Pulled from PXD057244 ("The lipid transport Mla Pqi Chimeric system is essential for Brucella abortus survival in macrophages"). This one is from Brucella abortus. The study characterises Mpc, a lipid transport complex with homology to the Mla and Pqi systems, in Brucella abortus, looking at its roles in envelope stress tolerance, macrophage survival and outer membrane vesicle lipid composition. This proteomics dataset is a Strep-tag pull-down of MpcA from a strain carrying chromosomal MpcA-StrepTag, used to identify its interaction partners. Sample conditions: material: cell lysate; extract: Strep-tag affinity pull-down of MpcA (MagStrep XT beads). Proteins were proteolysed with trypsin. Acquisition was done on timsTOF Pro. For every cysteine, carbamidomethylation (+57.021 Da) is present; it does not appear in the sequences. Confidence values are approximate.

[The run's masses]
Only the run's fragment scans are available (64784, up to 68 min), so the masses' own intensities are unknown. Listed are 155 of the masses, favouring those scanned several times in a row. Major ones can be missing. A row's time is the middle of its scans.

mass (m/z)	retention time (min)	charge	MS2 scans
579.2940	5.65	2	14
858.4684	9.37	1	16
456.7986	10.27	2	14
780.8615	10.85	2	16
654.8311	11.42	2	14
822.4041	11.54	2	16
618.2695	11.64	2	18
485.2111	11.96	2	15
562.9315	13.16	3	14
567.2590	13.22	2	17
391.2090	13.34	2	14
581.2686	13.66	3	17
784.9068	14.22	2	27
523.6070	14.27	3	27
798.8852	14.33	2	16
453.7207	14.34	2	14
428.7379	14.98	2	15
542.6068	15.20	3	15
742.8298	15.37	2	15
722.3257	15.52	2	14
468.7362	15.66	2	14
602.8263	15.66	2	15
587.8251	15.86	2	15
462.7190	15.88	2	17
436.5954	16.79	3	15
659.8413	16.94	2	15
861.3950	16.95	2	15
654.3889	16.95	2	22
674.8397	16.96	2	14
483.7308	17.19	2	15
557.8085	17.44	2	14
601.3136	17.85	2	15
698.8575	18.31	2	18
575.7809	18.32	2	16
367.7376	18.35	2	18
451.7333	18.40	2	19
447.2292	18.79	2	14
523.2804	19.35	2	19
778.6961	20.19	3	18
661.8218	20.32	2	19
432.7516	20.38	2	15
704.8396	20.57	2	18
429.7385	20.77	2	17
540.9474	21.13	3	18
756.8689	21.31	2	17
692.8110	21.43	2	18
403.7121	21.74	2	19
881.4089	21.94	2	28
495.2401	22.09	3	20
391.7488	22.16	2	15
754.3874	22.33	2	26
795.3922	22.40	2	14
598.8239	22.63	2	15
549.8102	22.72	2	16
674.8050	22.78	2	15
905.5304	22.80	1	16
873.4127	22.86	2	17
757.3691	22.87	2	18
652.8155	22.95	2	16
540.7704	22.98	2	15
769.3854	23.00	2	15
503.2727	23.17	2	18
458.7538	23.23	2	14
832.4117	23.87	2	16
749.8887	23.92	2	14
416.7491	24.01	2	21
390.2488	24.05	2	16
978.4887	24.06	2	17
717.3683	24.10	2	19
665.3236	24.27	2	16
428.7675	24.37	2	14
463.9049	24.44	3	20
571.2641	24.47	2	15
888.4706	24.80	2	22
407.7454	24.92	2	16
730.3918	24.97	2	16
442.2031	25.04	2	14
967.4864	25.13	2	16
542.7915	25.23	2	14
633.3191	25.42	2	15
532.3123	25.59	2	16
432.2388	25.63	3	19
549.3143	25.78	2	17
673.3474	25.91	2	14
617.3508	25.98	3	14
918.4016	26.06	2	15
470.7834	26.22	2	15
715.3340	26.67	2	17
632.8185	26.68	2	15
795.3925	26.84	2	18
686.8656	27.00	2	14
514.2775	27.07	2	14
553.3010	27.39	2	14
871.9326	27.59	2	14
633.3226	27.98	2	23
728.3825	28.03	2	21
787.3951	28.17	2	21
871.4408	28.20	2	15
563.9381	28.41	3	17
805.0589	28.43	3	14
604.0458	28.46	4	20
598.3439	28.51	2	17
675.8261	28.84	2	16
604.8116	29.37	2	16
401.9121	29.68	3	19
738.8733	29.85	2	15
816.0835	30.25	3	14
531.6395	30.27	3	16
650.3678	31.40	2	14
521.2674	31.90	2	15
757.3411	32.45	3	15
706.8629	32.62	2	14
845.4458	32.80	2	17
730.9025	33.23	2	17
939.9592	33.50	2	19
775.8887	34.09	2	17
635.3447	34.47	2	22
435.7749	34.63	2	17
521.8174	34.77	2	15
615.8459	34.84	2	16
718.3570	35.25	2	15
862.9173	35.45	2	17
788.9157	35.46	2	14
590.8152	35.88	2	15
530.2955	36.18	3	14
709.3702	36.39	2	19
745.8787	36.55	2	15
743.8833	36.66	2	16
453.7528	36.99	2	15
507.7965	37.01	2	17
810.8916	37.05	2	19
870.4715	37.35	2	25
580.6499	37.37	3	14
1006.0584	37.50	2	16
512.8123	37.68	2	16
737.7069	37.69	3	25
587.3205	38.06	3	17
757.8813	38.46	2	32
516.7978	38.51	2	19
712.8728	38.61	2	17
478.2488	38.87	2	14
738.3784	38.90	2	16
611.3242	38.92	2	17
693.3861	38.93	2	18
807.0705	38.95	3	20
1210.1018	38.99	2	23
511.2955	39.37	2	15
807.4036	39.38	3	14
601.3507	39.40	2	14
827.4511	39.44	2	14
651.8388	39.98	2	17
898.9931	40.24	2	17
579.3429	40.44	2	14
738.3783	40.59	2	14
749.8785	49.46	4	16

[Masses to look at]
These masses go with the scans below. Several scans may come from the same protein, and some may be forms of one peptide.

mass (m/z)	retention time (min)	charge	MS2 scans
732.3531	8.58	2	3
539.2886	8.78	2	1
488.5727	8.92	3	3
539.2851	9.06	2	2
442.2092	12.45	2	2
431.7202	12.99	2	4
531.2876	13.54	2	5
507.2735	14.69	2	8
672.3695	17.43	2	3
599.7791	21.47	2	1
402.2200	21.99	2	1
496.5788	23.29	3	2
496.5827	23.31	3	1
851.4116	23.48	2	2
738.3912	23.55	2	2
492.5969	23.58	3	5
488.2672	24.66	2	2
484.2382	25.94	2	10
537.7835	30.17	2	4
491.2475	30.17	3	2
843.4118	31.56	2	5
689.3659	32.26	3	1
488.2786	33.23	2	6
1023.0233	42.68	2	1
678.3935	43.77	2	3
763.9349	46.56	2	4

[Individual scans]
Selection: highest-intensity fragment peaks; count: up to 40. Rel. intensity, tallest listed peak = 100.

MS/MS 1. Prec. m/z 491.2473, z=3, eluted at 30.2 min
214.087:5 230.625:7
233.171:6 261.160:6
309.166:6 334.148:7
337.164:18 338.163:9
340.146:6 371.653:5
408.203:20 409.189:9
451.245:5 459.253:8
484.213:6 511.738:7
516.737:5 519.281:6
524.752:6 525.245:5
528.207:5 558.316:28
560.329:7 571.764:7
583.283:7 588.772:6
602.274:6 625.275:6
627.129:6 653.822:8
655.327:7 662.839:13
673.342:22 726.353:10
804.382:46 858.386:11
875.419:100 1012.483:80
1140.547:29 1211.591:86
Ranking:
* FLAGAHAMDVHFR [very high, 99%]
Annotation: y7 = 875.42, y11 = 1211.59, y8 = 1012.48, y6 = 804.38, y10 = 1140.55, y4 = 558.32, y5 = 673.34, int AGAH = 337.16, y12²⁺ = 662.84, y7-NH3 = 858.39, y3 = 459.25, y12-H2O²⁺ = 653.82, y5-H2O = 655.33, int HAM = 340.15, b2 = 261.16

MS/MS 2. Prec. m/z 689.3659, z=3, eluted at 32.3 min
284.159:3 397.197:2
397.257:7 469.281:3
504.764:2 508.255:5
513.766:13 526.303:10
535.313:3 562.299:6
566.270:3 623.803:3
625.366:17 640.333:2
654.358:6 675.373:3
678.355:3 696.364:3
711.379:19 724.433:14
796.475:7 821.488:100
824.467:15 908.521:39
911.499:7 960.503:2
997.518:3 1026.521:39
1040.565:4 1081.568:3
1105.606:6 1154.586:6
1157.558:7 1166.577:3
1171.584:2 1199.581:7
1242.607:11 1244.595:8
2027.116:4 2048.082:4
Ranking: not identified

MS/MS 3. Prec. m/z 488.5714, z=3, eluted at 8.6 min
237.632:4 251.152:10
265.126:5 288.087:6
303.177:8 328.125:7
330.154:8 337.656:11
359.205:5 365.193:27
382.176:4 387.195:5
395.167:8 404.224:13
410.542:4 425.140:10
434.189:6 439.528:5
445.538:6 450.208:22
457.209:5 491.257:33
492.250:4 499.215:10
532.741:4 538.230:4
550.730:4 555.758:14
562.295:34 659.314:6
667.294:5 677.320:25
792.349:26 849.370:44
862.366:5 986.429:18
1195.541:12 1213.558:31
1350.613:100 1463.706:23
Ranking:
* LHNLHGDDASTQR [very high, 99%]
Annotation: y12 = 1350.61, y8 = 849.37, y5 = 562.30, y4 = 491.26, y11 = 1213.56, b3 = 365.19, y7 = 792.35, y6 = 677.32, precursor = 1463.71, y9 = 986.43, y3 = 404.22, y11-H2O = 1195.54, b2 = 251.15, int HGDD = 425.14, y2 = 303.18, y6-H2O = 659.31, y12-NH3²⁺ = 667.29, y3-NH3 = 387.20

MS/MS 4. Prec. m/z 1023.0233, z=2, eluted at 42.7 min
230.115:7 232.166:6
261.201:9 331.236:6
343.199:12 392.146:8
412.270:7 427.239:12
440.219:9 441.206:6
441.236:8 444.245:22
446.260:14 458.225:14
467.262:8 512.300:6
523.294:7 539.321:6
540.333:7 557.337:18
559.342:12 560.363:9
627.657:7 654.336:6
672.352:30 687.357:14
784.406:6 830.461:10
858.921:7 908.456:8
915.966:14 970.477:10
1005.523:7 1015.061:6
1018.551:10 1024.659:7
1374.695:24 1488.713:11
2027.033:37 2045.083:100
Ranking:
* TIQTLDPNSGSTGDVLDALK [very high, 99%]
Annotation: b6 = 672.35, b4 = 444.25, b5 = 557.34, int QTLD = 458.23, y4 = 446.26, y14²⁺ = 687.36, y18²⁺ = 915.97, b3 = 343.20, y5 = 559.34, y15 = 1488.71, y8 = 830.46, b9 = 970.48, y10 = 1018.55, y3 = 331.24, b5-H2O = 539.32, b6-H2O = 654.34

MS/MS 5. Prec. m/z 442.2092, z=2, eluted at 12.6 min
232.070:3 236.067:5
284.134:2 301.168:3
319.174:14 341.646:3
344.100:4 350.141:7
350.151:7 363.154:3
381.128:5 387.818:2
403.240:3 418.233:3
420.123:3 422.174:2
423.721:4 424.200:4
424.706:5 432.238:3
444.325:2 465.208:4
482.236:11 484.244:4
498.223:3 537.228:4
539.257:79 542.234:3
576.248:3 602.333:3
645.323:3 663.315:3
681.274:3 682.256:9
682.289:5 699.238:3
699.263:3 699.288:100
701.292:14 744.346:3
Ranking:
* AICGYGSR [very high, 99%]
Annotation: y6 = 699.29, y5 = 539.26, y3 = 319.17, y4 = 482.24, y6-NH3 = 682.26, y6²⁺ = 350.15, y4-NH3 = 465.21, y6-H2O = 681.27

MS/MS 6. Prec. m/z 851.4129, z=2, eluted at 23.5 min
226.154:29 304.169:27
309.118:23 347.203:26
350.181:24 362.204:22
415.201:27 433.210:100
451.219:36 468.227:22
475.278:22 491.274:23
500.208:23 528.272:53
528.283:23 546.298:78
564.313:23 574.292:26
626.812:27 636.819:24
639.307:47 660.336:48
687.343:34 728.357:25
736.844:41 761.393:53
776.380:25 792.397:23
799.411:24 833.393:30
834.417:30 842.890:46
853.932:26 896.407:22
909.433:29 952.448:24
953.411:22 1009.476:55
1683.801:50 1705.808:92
Ranking:
* TFTTIETM[+15.9949]TNAQTAR [very high, 99%]
Annotation: b4-H2O = 433.21, y5 = 546.30, y9 = 1009.48, y7 = 761.39, y6 = 660.34, precursor-NH3²⁺ = 842.89, b4 = 451.22, y3 = 347.20, b7-H2O = 776.38, y5-H2O = 528.28

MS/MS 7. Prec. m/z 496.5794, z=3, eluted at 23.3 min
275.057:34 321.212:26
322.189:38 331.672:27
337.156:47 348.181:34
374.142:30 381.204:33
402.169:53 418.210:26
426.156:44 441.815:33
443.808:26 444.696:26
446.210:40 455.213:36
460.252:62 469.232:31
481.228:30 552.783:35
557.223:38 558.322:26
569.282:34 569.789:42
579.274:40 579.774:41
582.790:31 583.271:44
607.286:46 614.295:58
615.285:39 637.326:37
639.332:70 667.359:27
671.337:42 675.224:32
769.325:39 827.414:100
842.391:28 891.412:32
Ranking:
* FLAGAHAM[+15.9949]DVHFR [high, 90%]
Annotation: y7-CH4SO = 827.41, b5 = 460.25, y11²⁺ = 614.30, y7²⁺ = 446.21, y2 = 322.19, y7 = 891.41, y4 = 558.32

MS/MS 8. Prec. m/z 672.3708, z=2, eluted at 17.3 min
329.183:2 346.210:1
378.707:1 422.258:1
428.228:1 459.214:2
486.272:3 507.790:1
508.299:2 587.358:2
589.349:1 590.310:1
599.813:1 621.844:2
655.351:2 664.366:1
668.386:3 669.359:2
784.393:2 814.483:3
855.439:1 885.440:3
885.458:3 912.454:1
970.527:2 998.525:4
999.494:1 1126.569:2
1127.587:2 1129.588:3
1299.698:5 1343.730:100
Ranking:
* TLDEARAQLQAK [very high, 99%]
Annotation: precursor = 1343.73, b9 = 998.53, b8 = 885.44, y10 = 1129.59, y7 = 814.48, b10 = 1126.57, a9 = 970.53, y11²⁺ = 621.84, y3-NH3 = 329.18, b4 = 459.21, y5 = 587.36, y9²⁺ = 507.79, y3 = 346.21, b11-H2O²⁺ = 590.31

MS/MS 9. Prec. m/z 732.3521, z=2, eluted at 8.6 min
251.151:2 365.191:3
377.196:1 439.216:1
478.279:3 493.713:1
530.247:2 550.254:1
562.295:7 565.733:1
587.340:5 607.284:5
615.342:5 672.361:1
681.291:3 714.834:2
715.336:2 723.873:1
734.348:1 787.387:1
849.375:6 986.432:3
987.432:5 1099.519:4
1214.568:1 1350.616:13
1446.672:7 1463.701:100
The same neutral mass as scan 3, in a different charge state and at about the same time. Recurring here: scan 3's b2, b3, y5, y8, y9 and y12.
Ranking:
* LHNLHGDDASTQR [very high, 99%]
Annotation: precursor = 1463.70, y12 = 1350.62, y5 = 562.30, y8 = 849.38, b5 = 615.34, y11²⁺ = 607.28, a5 = 587.34, y10 = 1099.52, b4 = 478.28, y9 = 986.43, b3 = 365.19, b2 = 251.15, b6 = 672.36, b7 = 787.39, y9²⁺ = 493.71, y10²⁺ = 550.25

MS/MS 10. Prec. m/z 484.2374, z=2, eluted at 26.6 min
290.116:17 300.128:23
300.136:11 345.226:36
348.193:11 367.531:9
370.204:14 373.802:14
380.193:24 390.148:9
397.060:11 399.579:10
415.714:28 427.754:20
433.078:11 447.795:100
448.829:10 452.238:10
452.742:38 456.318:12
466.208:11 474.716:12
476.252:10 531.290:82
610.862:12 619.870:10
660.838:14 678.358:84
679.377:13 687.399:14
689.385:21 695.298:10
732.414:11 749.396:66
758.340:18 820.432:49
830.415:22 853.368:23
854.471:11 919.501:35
Ranking:
* M[+15.9949]AAFADGIR [very high, 99%]
Annotation: y6 = 678.36, y5 = 531.29, y7 = 749.40, y8 = 820.43, y3 = 345.23, b3 = 290.12, precursor-CH4SO²⁺ = 452.24

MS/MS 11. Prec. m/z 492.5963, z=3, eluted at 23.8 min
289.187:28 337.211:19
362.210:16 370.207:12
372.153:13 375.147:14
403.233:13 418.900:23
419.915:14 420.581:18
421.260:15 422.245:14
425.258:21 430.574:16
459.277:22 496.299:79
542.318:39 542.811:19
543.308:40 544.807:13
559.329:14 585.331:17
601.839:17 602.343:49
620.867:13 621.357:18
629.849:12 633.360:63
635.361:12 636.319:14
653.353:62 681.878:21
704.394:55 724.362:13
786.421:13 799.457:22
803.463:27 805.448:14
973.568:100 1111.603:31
Ranking:
* DASTQGLVAHLHAR [very high, 99%]
Annotation: y9 = 973.57, y4 = 496.30, y5 = 633.36, y6 = 704.39, y7 = 803.46, y11²⁺ = 601.84, y12³⁺ = 430.57, b4 = 375.15

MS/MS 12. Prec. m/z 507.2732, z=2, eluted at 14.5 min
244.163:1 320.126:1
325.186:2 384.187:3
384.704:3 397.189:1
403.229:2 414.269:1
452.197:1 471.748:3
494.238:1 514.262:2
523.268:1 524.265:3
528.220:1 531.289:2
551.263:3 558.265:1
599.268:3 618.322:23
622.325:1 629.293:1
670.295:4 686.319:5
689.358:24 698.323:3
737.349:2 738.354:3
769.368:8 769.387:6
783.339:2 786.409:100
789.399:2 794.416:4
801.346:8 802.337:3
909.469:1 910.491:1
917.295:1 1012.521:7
Ranking:
* NLPASQVER [very high, 99%]
Annotation: y7 = 786.41, y6 = 689.36, y5 = 618.32, y7-NH3 = 769.39, int PASQ = 384.19, y7-H2O²⁺ = 384.70, y3 = 403.23, y4-NH3 = 514.26, b3 = 325.19, y4 = 531.29

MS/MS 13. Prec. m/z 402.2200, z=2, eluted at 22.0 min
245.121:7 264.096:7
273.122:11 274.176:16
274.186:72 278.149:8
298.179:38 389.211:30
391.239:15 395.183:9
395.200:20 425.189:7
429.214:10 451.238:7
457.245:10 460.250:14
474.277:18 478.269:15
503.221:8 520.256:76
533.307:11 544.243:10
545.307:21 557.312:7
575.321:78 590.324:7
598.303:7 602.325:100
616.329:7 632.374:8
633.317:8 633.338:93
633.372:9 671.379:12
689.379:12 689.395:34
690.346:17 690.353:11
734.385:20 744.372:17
Ranking:
* IDPSLMK [very high, 99%]
Annotation: y5 = 575.32, a3 = 298.18, b4-H2O = 395.20, y6 = 690.35, y4 = 478.27, y3 = 391.24, y4-H2O = 460.25, int PSLM = 429.21, y2 = 278.15, y5-H2O = 557.31
Probably co-isolated: ATLMDVR (2+, m/z 403.21): y2 = 274.19, y3 = 389.21, y4 = 520.26, y5 = 633.34, y6 = 734.39

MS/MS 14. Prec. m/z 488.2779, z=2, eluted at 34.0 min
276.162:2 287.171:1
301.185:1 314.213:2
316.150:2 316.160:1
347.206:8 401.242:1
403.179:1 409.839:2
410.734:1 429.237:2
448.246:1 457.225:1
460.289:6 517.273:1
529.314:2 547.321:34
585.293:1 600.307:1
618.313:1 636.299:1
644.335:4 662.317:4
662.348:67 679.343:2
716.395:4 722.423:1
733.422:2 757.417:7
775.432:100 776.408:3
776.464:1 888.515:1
Ranking:
* SILDSIATR [very high, 99%]
Annotation: y7 = 775.43, y6 = 662.35, y5 = 547.32, y3 = 347.21, y7-H2O = 757.42, y4 = 460.29, y6-H2O = 644.34, b3 = 314.21, b4 = 429.24, y5-H2O = 529.31, int LDS = 316.15, y8 = 888.52, a4 = 401.24

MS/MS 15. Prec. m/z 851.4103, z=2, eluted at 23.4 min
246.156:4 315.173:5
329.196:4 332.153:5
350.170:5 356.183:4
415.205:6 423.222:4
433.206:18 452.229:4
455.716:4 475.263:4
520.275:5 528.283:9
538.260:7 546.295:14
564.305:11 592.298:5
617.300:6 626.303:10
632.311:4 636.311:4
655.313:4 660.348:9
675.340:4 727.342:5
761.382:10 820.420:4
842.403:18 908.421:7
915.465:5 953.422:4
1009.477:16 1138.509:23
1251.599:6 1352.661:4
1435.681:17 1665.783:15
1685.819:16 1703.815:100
The same precursor as scan 6 and at about the same time. The peaks in common include scan 6's y5, y6, y7 and y9.
Ranking:
* TFTTIETM[+15.9949]TNAQTAR [very high, 99%]
Annotation: y10 = 1138.51, precursor-H2O²⁺ = 842.40, b4-H2O = 433.21, y13-H2O = 1435.68, y9 = 1009.48, y5 = 546.30, b5 = 564.31, y11²⁺ = 626.30, y7 = 761.38, y5-H2O = 528.28, y6 = 660.35, y8 = 908.42, y11 = 1251.60, y11-H2O²⁺ = 617.30, y13²⁺ = 727.34, b3 = 350.17, y12 = 1352.66, b6-H2O = 675.34, y3-H2O = 329.20, y4 = 475.26, y2 = 246.16

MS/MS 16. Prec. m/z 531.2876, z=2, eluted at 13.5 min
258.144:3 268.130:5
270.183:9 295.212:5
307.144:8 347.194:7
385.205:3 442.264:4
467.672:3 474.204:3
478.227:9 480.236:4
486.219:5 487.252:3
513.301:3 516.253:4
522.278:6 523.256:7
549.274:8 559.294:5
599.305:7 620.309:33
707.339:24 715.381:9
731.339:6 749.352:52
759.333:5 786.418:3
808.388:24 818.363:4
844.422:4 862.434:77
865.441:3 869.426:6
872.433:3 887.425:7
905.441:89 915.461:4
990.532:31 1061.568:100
Ranking:
* AKLEAAMAEK [very high, 99%]
Annotation: precursor = 1061.57, y8 = 862.43, y7 = 749.35, y6 = 620.31, y9 = 990.53, y4 = 478.23, b7 = 715.38, y5 = 549.27, y3 = 347.19, y7-H2O = 731.34, precursor-H2O²⁺ = 522.28, b3-H2O = 295.21, b9 = 915.46, b4 = 442.26, y8-H2O = 844.42, y2-H2O = 258.14, y9-NH3²⁺ = 487.25, b8-NH3²⁺ = 385.21, b8 = 786.42, b5 = 513.30

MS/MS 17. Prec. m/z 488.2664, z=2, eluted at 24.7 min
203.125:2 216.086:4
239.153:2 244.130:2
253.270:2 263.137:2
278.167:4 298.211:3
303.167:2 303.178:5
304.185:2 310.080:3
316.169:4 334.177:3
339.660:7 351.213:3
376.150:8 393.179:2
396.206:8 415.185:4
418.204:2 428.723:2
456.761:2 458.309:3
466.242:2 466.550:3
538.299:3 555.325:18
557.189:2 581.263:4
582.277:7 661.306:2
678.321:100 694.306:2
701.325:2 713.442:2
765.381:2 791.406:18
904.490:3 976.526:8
Ranking:
* AIIPYDQR [very high, 99%]
Annotation: y5 = 678.32, y6 = 791.41, y6²⁺ = 396.21, int PYD = 376.15, y5²⁺ = 339.66, y2 = 303.18, y4 = 581.26, y7 = 904.49, b3 = 298.21, y3 = 418.20

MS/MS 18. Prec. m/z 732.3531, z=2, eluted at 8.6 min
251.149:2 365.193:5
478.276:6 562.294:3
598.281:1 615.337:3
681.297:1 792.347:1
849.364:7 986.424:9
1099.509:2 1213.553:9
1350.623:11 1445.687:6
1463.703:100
The same neutral mass as scan 3, at another charge and at about the same time. Recurring here: that scan's b2, b3, y5, y7, y8, y9, y11 and y12.
Ranking:
* LHNLHGDDASTQR [very high, 99%]
Annotation: precursor = 1463.70, y12 = 1350.62, y9 = 986.42, y11 = 1213.55, y8 = 849.36, b4 = 478.28, b3 = 365.19, y5 = 562.29, b5 = 615.34, b2 = 251.15, y10 = 1099.51, y7 = 792.35, y11-H2O²⁺ = 598.28

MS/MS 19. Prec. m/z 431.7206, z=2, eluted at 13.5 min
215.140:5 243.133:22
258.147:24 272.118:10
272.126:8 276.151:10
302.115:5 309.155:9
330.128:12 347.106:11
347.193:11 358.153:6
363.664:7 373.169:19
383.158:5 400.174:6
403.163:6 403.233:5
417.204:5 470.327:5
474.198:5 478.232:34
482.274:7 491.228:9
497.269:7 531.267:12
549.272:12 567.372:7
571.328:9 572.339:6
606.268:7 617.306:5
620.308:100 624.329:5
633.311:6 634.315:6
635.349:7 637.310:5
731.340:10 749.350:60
Relative to scan 16, this peptide measures about 199.13 Da lighter. Shared peaks include that scan's y3, y4, y5, y6 and y7. Moved by the same mass: scan 16's b4 to 243.13 (b2 here).
Ranking:
* LEAAMAEK [very high, 99%]
Annotation: y6 = 620.31, y7 = 749.35, y4 = 478.23, y2-H2O = 258.15, b2 = 243.13, y5 = 549.27, y5-H2O = 531.27, y3 = 347.19, y7-H2O = 731.34, y2 = 276.15, int EAA = 272.13, int EAAM = 403.16, a2 = 215.14

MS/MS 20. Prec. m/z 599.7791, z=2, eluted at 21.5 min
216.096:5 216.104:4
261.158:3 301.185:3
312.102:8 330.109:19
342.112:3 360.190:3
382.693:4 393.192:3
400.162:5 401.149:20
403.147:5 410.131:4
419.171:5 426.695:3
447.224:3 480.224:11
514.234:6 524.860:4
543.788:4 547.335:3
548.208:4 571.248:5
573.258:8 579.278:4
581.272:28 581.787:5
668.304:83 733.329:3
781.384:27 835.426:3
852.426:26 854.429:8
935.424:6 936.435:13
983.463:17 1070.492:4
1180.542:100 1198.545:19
Ranking:
* QSMALSTSSMR [very high, 99%]
Annotation: y6 = 668.30, y5 = 581.27, y7 = 781.38, y8 = 852.43, b4-NH3 = 401.15, b3-NH3 = 330.11, y9 = 983.46, y4 = 480.22, b5-NH3 = 514.23, b4-H2O = 400.16, b2 = 216.10, y10 = 1070.49, y3 = 393.19

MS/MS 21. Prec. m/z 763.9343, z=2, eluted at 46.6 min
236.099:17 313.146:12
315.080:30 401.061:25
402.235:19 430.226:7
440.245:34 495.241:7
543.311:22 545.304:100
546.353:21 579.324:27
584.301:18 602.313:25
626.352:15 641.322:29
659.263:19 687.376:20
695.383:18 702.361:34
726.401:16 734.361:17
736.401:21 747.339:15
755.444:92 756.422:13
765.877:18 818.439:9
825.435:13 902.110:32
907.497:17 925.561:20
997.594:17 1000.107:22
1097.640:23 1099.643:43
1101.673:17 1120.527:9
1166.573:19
Ranking:
* TQSLTAGLPIPPGFK [high, 90%]
Annotation: y5 = 545.30, y7 = 755.44, b7-H2O = 641.32, b6 = 602.31, y11 = 1097.64, y9 = 925.56, a4 = 402.24, b6-H2O = 584.30, b4 = 430.23

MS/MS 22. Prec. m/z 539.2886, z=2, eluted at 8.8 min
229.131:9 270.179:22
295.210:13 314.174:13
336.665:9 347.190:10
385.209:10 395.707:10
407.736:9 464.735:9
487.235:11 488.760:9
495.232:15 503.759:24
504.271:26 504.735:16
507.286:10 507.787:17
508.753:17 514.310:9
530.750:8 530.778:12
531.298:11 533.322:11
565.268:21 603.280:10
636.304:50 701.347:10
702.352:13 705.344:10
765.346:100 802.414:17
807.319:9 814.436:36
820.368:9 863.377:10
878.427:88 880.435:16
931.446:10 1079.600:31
Against scan 16, the neutral mass is about 16.00 Da heavier. Shared peaks include scan 16's y3. Moved by the same mass: scan 16's b8 to 802.41, b9 to 931.45, y5 to 565.27, y6 to 636.30, y7 to 765.35.
Ranking:
* AKLEAAM[+15.9949]AEK [high, 90%]
Annotation: y7 = 765.35, y8 = 878.43, y6 = 636.30, y8-CH4SO = 814.44, y9²⁺ = 503.76, y5 = 565.27, b8 = 802.41, b3-H2O = 295.21, precursor-NH3²⁺ = 530.78, precursor-CH4SO²⁺ = 507.29, y7-CH4SO = 701.35, y3 = 347.19, int LEAA = 385.21, b9 = 931.45

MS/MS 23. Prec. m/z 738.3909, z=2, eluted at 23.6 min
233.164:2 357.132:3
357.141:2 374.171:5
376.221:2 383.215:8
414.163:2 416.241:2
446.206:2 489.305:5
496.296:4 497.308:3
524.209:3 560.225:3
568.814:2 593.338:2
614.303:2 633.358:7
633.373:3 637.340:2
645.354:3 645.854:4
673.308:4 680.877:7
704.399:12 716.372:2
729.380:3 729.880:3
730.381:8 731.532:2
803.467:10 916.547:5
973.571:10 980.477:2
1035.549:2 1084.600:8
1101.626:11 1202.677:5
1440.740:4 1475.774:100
Same neutral mass as scan 11, in a different charge state and at about the same time. The peaks in common include that scan's y4, y5, y6, y7 and y9.
Ranking:
* DASTQGLVAHLHAR [very high, 99%]
Annotation: precursor = 1475.77, y6 = 704.40, y10 = 1101.63, y9 = 973.57, y7 = 803.47, y3 = 383.22, y10-NH3 = 1084.60, y5 = 633.36, y13²⁺ = 680.88, y11 = 1202.68, y8 = 916.55, y12²⁺ iso1 = 645.85, y4 = 496.30, b7 = 673.31, b6 = 560.23, precursor-NH3²⁺ = 729.88, precursor-H2O²⁺ = 729.38, y12²⁺ = 645.35, b4-H2O = 357.14, b10 = 980.48

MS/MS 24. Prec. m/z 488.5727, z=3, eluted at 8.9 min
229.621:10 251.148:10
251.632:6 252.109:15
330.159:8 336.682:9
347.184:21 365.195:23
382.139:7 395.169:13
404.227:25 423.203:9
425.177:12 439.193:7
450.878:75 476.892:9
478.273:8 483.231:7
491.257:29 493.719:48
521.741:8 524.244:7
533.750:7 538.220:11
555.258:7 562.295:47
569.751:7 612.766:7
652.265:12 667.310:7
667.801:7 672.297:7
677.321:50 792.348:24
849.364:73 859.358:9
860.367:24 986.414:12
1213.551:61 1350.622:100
Same precursor as scan 3 and at about the same time. Shared peaks include that scan's y4, y5, y6, y7, y8, y9, y11 and y12.
Ranking:
* LHNLHGDDASTQR [very high, 99%]
Annotation: y12 = 1350.62, y12³⁺ = 450.88, y8 = 849.36, y11 = 1213.55, y6 = 677.32, y9²⁺ = 493.72, y5 = 562.30, y4 = 491.26, y3 = 404.23, y7 = 792.35, b3 = 365.20, b3-H2O = 347.18, int HN = 252.11, y9 = 986.41, b2 = 251.15, b6²⁺ = 336.68, b4 = 478.27, b10-H2O²⁺ = 521.74, y6-H2O²⁺ = 330.16, y12-NH3²⁺ = 667.31

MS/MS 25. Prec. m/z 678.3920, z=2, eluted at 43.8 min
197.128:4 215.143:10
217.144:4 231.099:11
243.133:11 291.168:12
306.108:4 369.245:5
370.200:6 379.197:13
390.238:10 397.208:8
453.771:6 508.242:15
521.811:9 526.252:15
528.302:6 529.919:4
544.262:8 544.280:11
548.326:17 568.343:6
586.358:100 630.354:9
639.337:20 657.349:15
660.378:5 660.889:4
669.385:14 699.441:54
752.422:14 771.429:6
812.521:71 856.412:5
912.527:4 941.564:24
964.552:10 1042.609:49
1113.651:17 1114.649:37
Ranking:
* ELATELLPVVSGK [very high, 99%]
Annotation: y6 = 586.36, y8 = 812.52, y7 = 699.44, y10 = 1042.61, y9 = 941.56, b6-H2O = 639.34, y11 = 1113.65, y11-H2O²⁺ = 548.33, b6 = 657.35, b5-H2O = 526.25, precursor-H2O²⁺ = 669.39, b7-H2O = 752.42, y3 = 291.17, b2 = 243.13, int TE = 231.10, a2 = 215.14, y4 = 390.24, y10²⁺ = 521.81, b5 = 544.26, b4-H2O = 397.21, y6-H2O = 568.34, int PV = 197.13

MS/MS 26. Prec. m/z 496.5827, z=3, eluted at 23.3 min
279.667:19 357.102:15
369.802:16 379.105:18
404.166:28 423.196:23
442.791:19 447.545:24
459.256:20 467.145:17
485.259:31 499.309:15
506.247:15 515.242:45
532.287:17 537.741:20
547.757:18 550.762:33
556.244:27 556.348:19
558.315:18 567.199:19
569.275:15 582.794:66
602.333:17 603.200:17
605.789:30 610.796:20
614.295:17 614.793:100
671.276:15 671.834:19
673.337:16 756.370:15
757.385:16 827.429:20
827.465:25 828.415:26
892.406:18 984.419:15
Ranking:
* FLAGAHAM[+15.9949]DVHFR [high, 90%]
Annotation: b10²⁺ = 515.24, y4 = 558.32, y11²⁺ = 614.30, y5 = 673.34, b10-H2O²⁺ = 506.25

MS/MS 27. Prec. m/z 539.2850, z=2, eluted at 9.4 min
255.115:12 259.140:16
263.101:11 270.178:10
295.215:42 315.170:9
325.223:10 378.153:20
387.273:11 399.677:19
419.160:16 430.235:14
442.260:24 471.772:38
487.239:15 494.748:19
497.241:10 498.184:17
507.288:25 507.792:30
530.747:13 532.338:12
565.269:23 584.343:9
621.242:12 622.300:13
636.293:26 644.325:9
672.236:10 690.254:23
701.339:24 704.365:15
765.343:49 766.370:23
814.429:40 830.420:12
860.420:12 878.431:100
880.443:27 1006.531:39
Same precursor as scan 22. Recurring here: that scan's y5, y6, y7 and y8.
Ranking:
* AKLEAAM[+15.9949]AEK [very high, 99%]
Annotation: y8 = 878.43, y7 = 765.34, b3-H2O = 295.22, y8-CH4SO = 814.43, y9 = 1006.53, precursor-CH4SO²⁺ iso1 = 507.79, y6 = 636.29, precursor-CH4SO²⁺ = 507.29, b4 = 442.26, y5 = 565.27, int EAAM[+15.9949] = 419.16, y8-H2O = 860.42, b6 = 584.34

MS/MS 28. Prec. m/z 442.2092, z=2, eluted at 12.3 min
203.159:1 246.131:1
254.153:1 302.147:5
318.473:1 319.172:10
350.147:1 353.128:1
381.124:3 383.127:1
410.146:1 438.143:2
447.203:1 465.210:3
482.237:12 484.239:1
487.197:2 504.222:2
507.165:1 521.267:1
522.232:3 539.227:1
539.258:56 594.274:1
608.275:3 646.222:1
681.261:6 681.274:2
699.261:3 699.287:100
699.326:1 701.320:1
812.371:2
The same precursor as scan 5 and at about the same time. The peaks in common include scan 5's y3, y4, y5, y6 and y6²⁺.
Ranking:
* AICGYGSR [very high, 99%]
Annotation: y6 = 699.29, y5 = 539.26, y4 = 482.24, y3 = 319.17, y3-NH3 = 302.15, int CGY = 381.12, y4-NH3 = 465.21, y5-NH3 = 522.23, y6-H2O = 681.27, y7 = 812.37, int CGYG = 438.14, y6²⁺ = 350.15

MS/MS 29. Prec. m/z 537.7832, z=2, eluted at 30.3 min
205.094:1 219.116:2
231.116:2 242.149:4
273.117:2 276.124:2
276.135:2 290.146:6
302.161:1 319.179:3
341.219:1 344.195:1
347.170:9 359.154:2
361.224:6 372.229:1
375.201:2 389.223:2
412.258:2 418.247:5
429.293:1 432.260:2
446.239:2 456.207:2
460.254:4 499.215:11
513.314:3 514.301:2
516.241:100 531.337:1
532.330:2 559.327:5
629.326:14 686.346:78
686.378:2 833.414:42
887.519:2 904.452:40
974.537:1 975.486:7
Ranking:
* VAAFGIPEDR [very high, 99%]
Annotation: y4 = 516.24, y6 = 686.35, y7 = 833.41, y8 = 904.45, y5 = 629.33, y4-NH3 = 499.22, int AAFG = 347.17, y9 = 975.49, a4 = 361.22, y2 = 290.15, a5 = 418.25, b6 = 559.33, b3 = 242.15, b4 = 389.22, b5 = 446.24, int AFG = 276.14, y2-NH3 = 273.12

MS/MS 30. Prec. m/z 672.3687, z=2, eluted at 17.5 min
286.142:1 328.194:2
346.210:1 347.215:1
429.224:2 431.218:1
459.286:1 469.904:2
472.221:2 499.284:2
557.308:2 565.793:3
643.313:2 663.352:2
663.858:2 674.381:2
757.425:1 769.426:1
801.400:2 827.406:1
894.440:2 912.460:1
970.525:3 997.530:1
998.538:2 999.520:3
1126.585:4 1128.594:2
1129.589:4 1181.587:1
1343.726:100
Same precursor as scan 8 and at about the same time. Shared peaks include that scan's b9, b10, y3 and y10.
Ranking:
* TLDEARAQLQAK [high, 90%]
Annotation: precursor = 1343.73, y10 = 1129.59, b10 = 1126.59, a9 = 970.53, b9 = 998.54, precursor-NH3²⁺ = 663.86, precursor-H2O²⁺ = 663.35, y9-NH3²⁺ = 499.28, y3 = 346.21, y9-NH3 = 997.53, y4 = 459.29

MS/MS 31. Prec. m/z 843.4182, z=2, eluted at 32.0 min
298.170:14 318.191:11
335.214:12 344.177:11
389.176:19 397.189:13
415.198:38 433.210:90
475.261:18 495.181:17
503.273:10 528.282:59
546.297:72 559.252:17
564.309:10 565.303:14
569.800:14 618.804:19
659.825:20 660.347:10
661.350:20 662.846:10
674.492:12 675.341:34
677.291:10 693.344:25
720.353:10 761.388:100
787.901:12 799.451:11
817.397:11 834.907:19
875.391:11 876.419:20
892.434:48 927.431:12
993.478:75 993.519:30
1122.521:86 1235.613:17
Compared with scan 15, the neutral mass is about 15.98 Da lighter. Shared peaks include scan 15's b5, y4, y5, y6 and y7. Shifted by that mass: scan 15's y8 to 892.43, y9 to 993.48, y10 to 1122.52, y11 to 1235.61.
Ranking:
* TFTTIETMTNAQTAR [very high, 99%]
Annotation: y7 = 761.39, b4-H2O = 433.21, y10 = 1122.52, y9 = 993.48, y5 = 546.30, y5-H2O = 528.28, y8 = 892.43, b6-H2O = 675.34, b6 = 693.34, y12-H2O²⁺ = 659.83, precursor-NH3²⁺ = 834.91, y4 = 475.26, y11 = 1235.61, y8-NH3 = 875.39, y6 = 660.35, b5 = 564.31

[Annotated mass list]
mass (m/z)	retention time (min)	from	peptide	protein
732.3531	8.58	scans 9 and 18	LHNLHGDDASTQR	Uncharacterized protein (Q57BG7)
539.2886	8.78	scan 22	AKLEAAM[+15.9949]AEK	BruAb1_0033
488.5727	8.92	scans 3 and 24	LHNLHGDDASTQR	Uncharacterized protein (Q57BG7)
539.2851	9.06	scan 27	AKLEAAM[+15.9949]AEK	BruAb1_0033
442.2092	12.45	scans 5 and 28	AICGYGSR	pgi
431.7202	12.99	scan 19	LEAAMAEK	BruAb1_0033
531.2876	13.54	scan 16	AKLEAAMAEK	BruAb1_0033
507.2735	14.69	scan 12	NLPASQVER	pgi
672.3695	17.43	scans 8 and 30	TLDEARAQLQAK	pgi
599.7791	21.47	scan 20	QSMALSTSSMR	Uncharacterized protein (Q57BG7)
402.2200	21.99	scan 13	IDPSLMK	BruAb1_0033
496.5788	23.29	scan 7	FLAGAHAM[+15.9949]DVHFR	pgi
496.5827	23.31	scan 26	FLAGAHAM[+15.9949]DVHFR	pgi
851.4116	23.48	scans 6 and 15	TFTTIETM[+15.9949]TNAQTAR	pgi
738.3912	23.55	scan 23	DASTQGLVAHLHAR	pgi
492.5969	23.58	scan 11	DASTQGLVAHLHAR	pgi
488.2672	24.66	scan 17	AIIPYDQR	pgi
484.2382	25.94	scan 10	M[+15.9949]AAFADGIR	pgi
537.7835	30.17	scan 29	VAAFGIPEDR	pgi
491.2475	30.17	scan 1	FLAGAHAMDVHFR	pgi
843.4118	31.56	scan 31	TFTTIETMTNAQTAR	pgi
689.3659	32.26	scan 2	unknown	-
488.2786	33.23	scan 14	SILDSIATR	Uncharacterized protein (Q57BG7)
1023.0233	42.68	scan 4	TIQTLDPNSGSTGDVLDALK	Uncharacterized protein (Q57BG7)
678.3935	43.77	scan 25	ELATELLPVVSGK	pgi
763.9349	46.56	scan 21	TQSLTAGLPIPPGFK	BruAb1_0033

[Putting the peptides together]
- Scans 1, 5, 6, 7, 8, 10, 11, 12, 15, 17, 23, 25, 26, 28, 29, 30 and 31: 10 peptides of Glucose-6-phosphate isomerase (pgi, Q57F73). These scans cover residues 126-134, 208-222, 248-257, 291-303, 324-339, 435-455, 514-526 and 533-546 of its 549 residues.
- Scans 3, 4, 9, 14, 18, 20 and 24: 4 peptides of Uncharacterized protein (BruAb1_1698, Q57BG7). These scans cover residues 120-139, 176-195 and 272-284 of its 349 residues.
- Scans 13, 16, 19, 21, 22 and 27: 4 peptides of Nucleoid-associated protein BruAb1_0033 (BruAb1_0033, Q57FY1). These scans cover residues 54-60 and 80-104 of its 107 residues.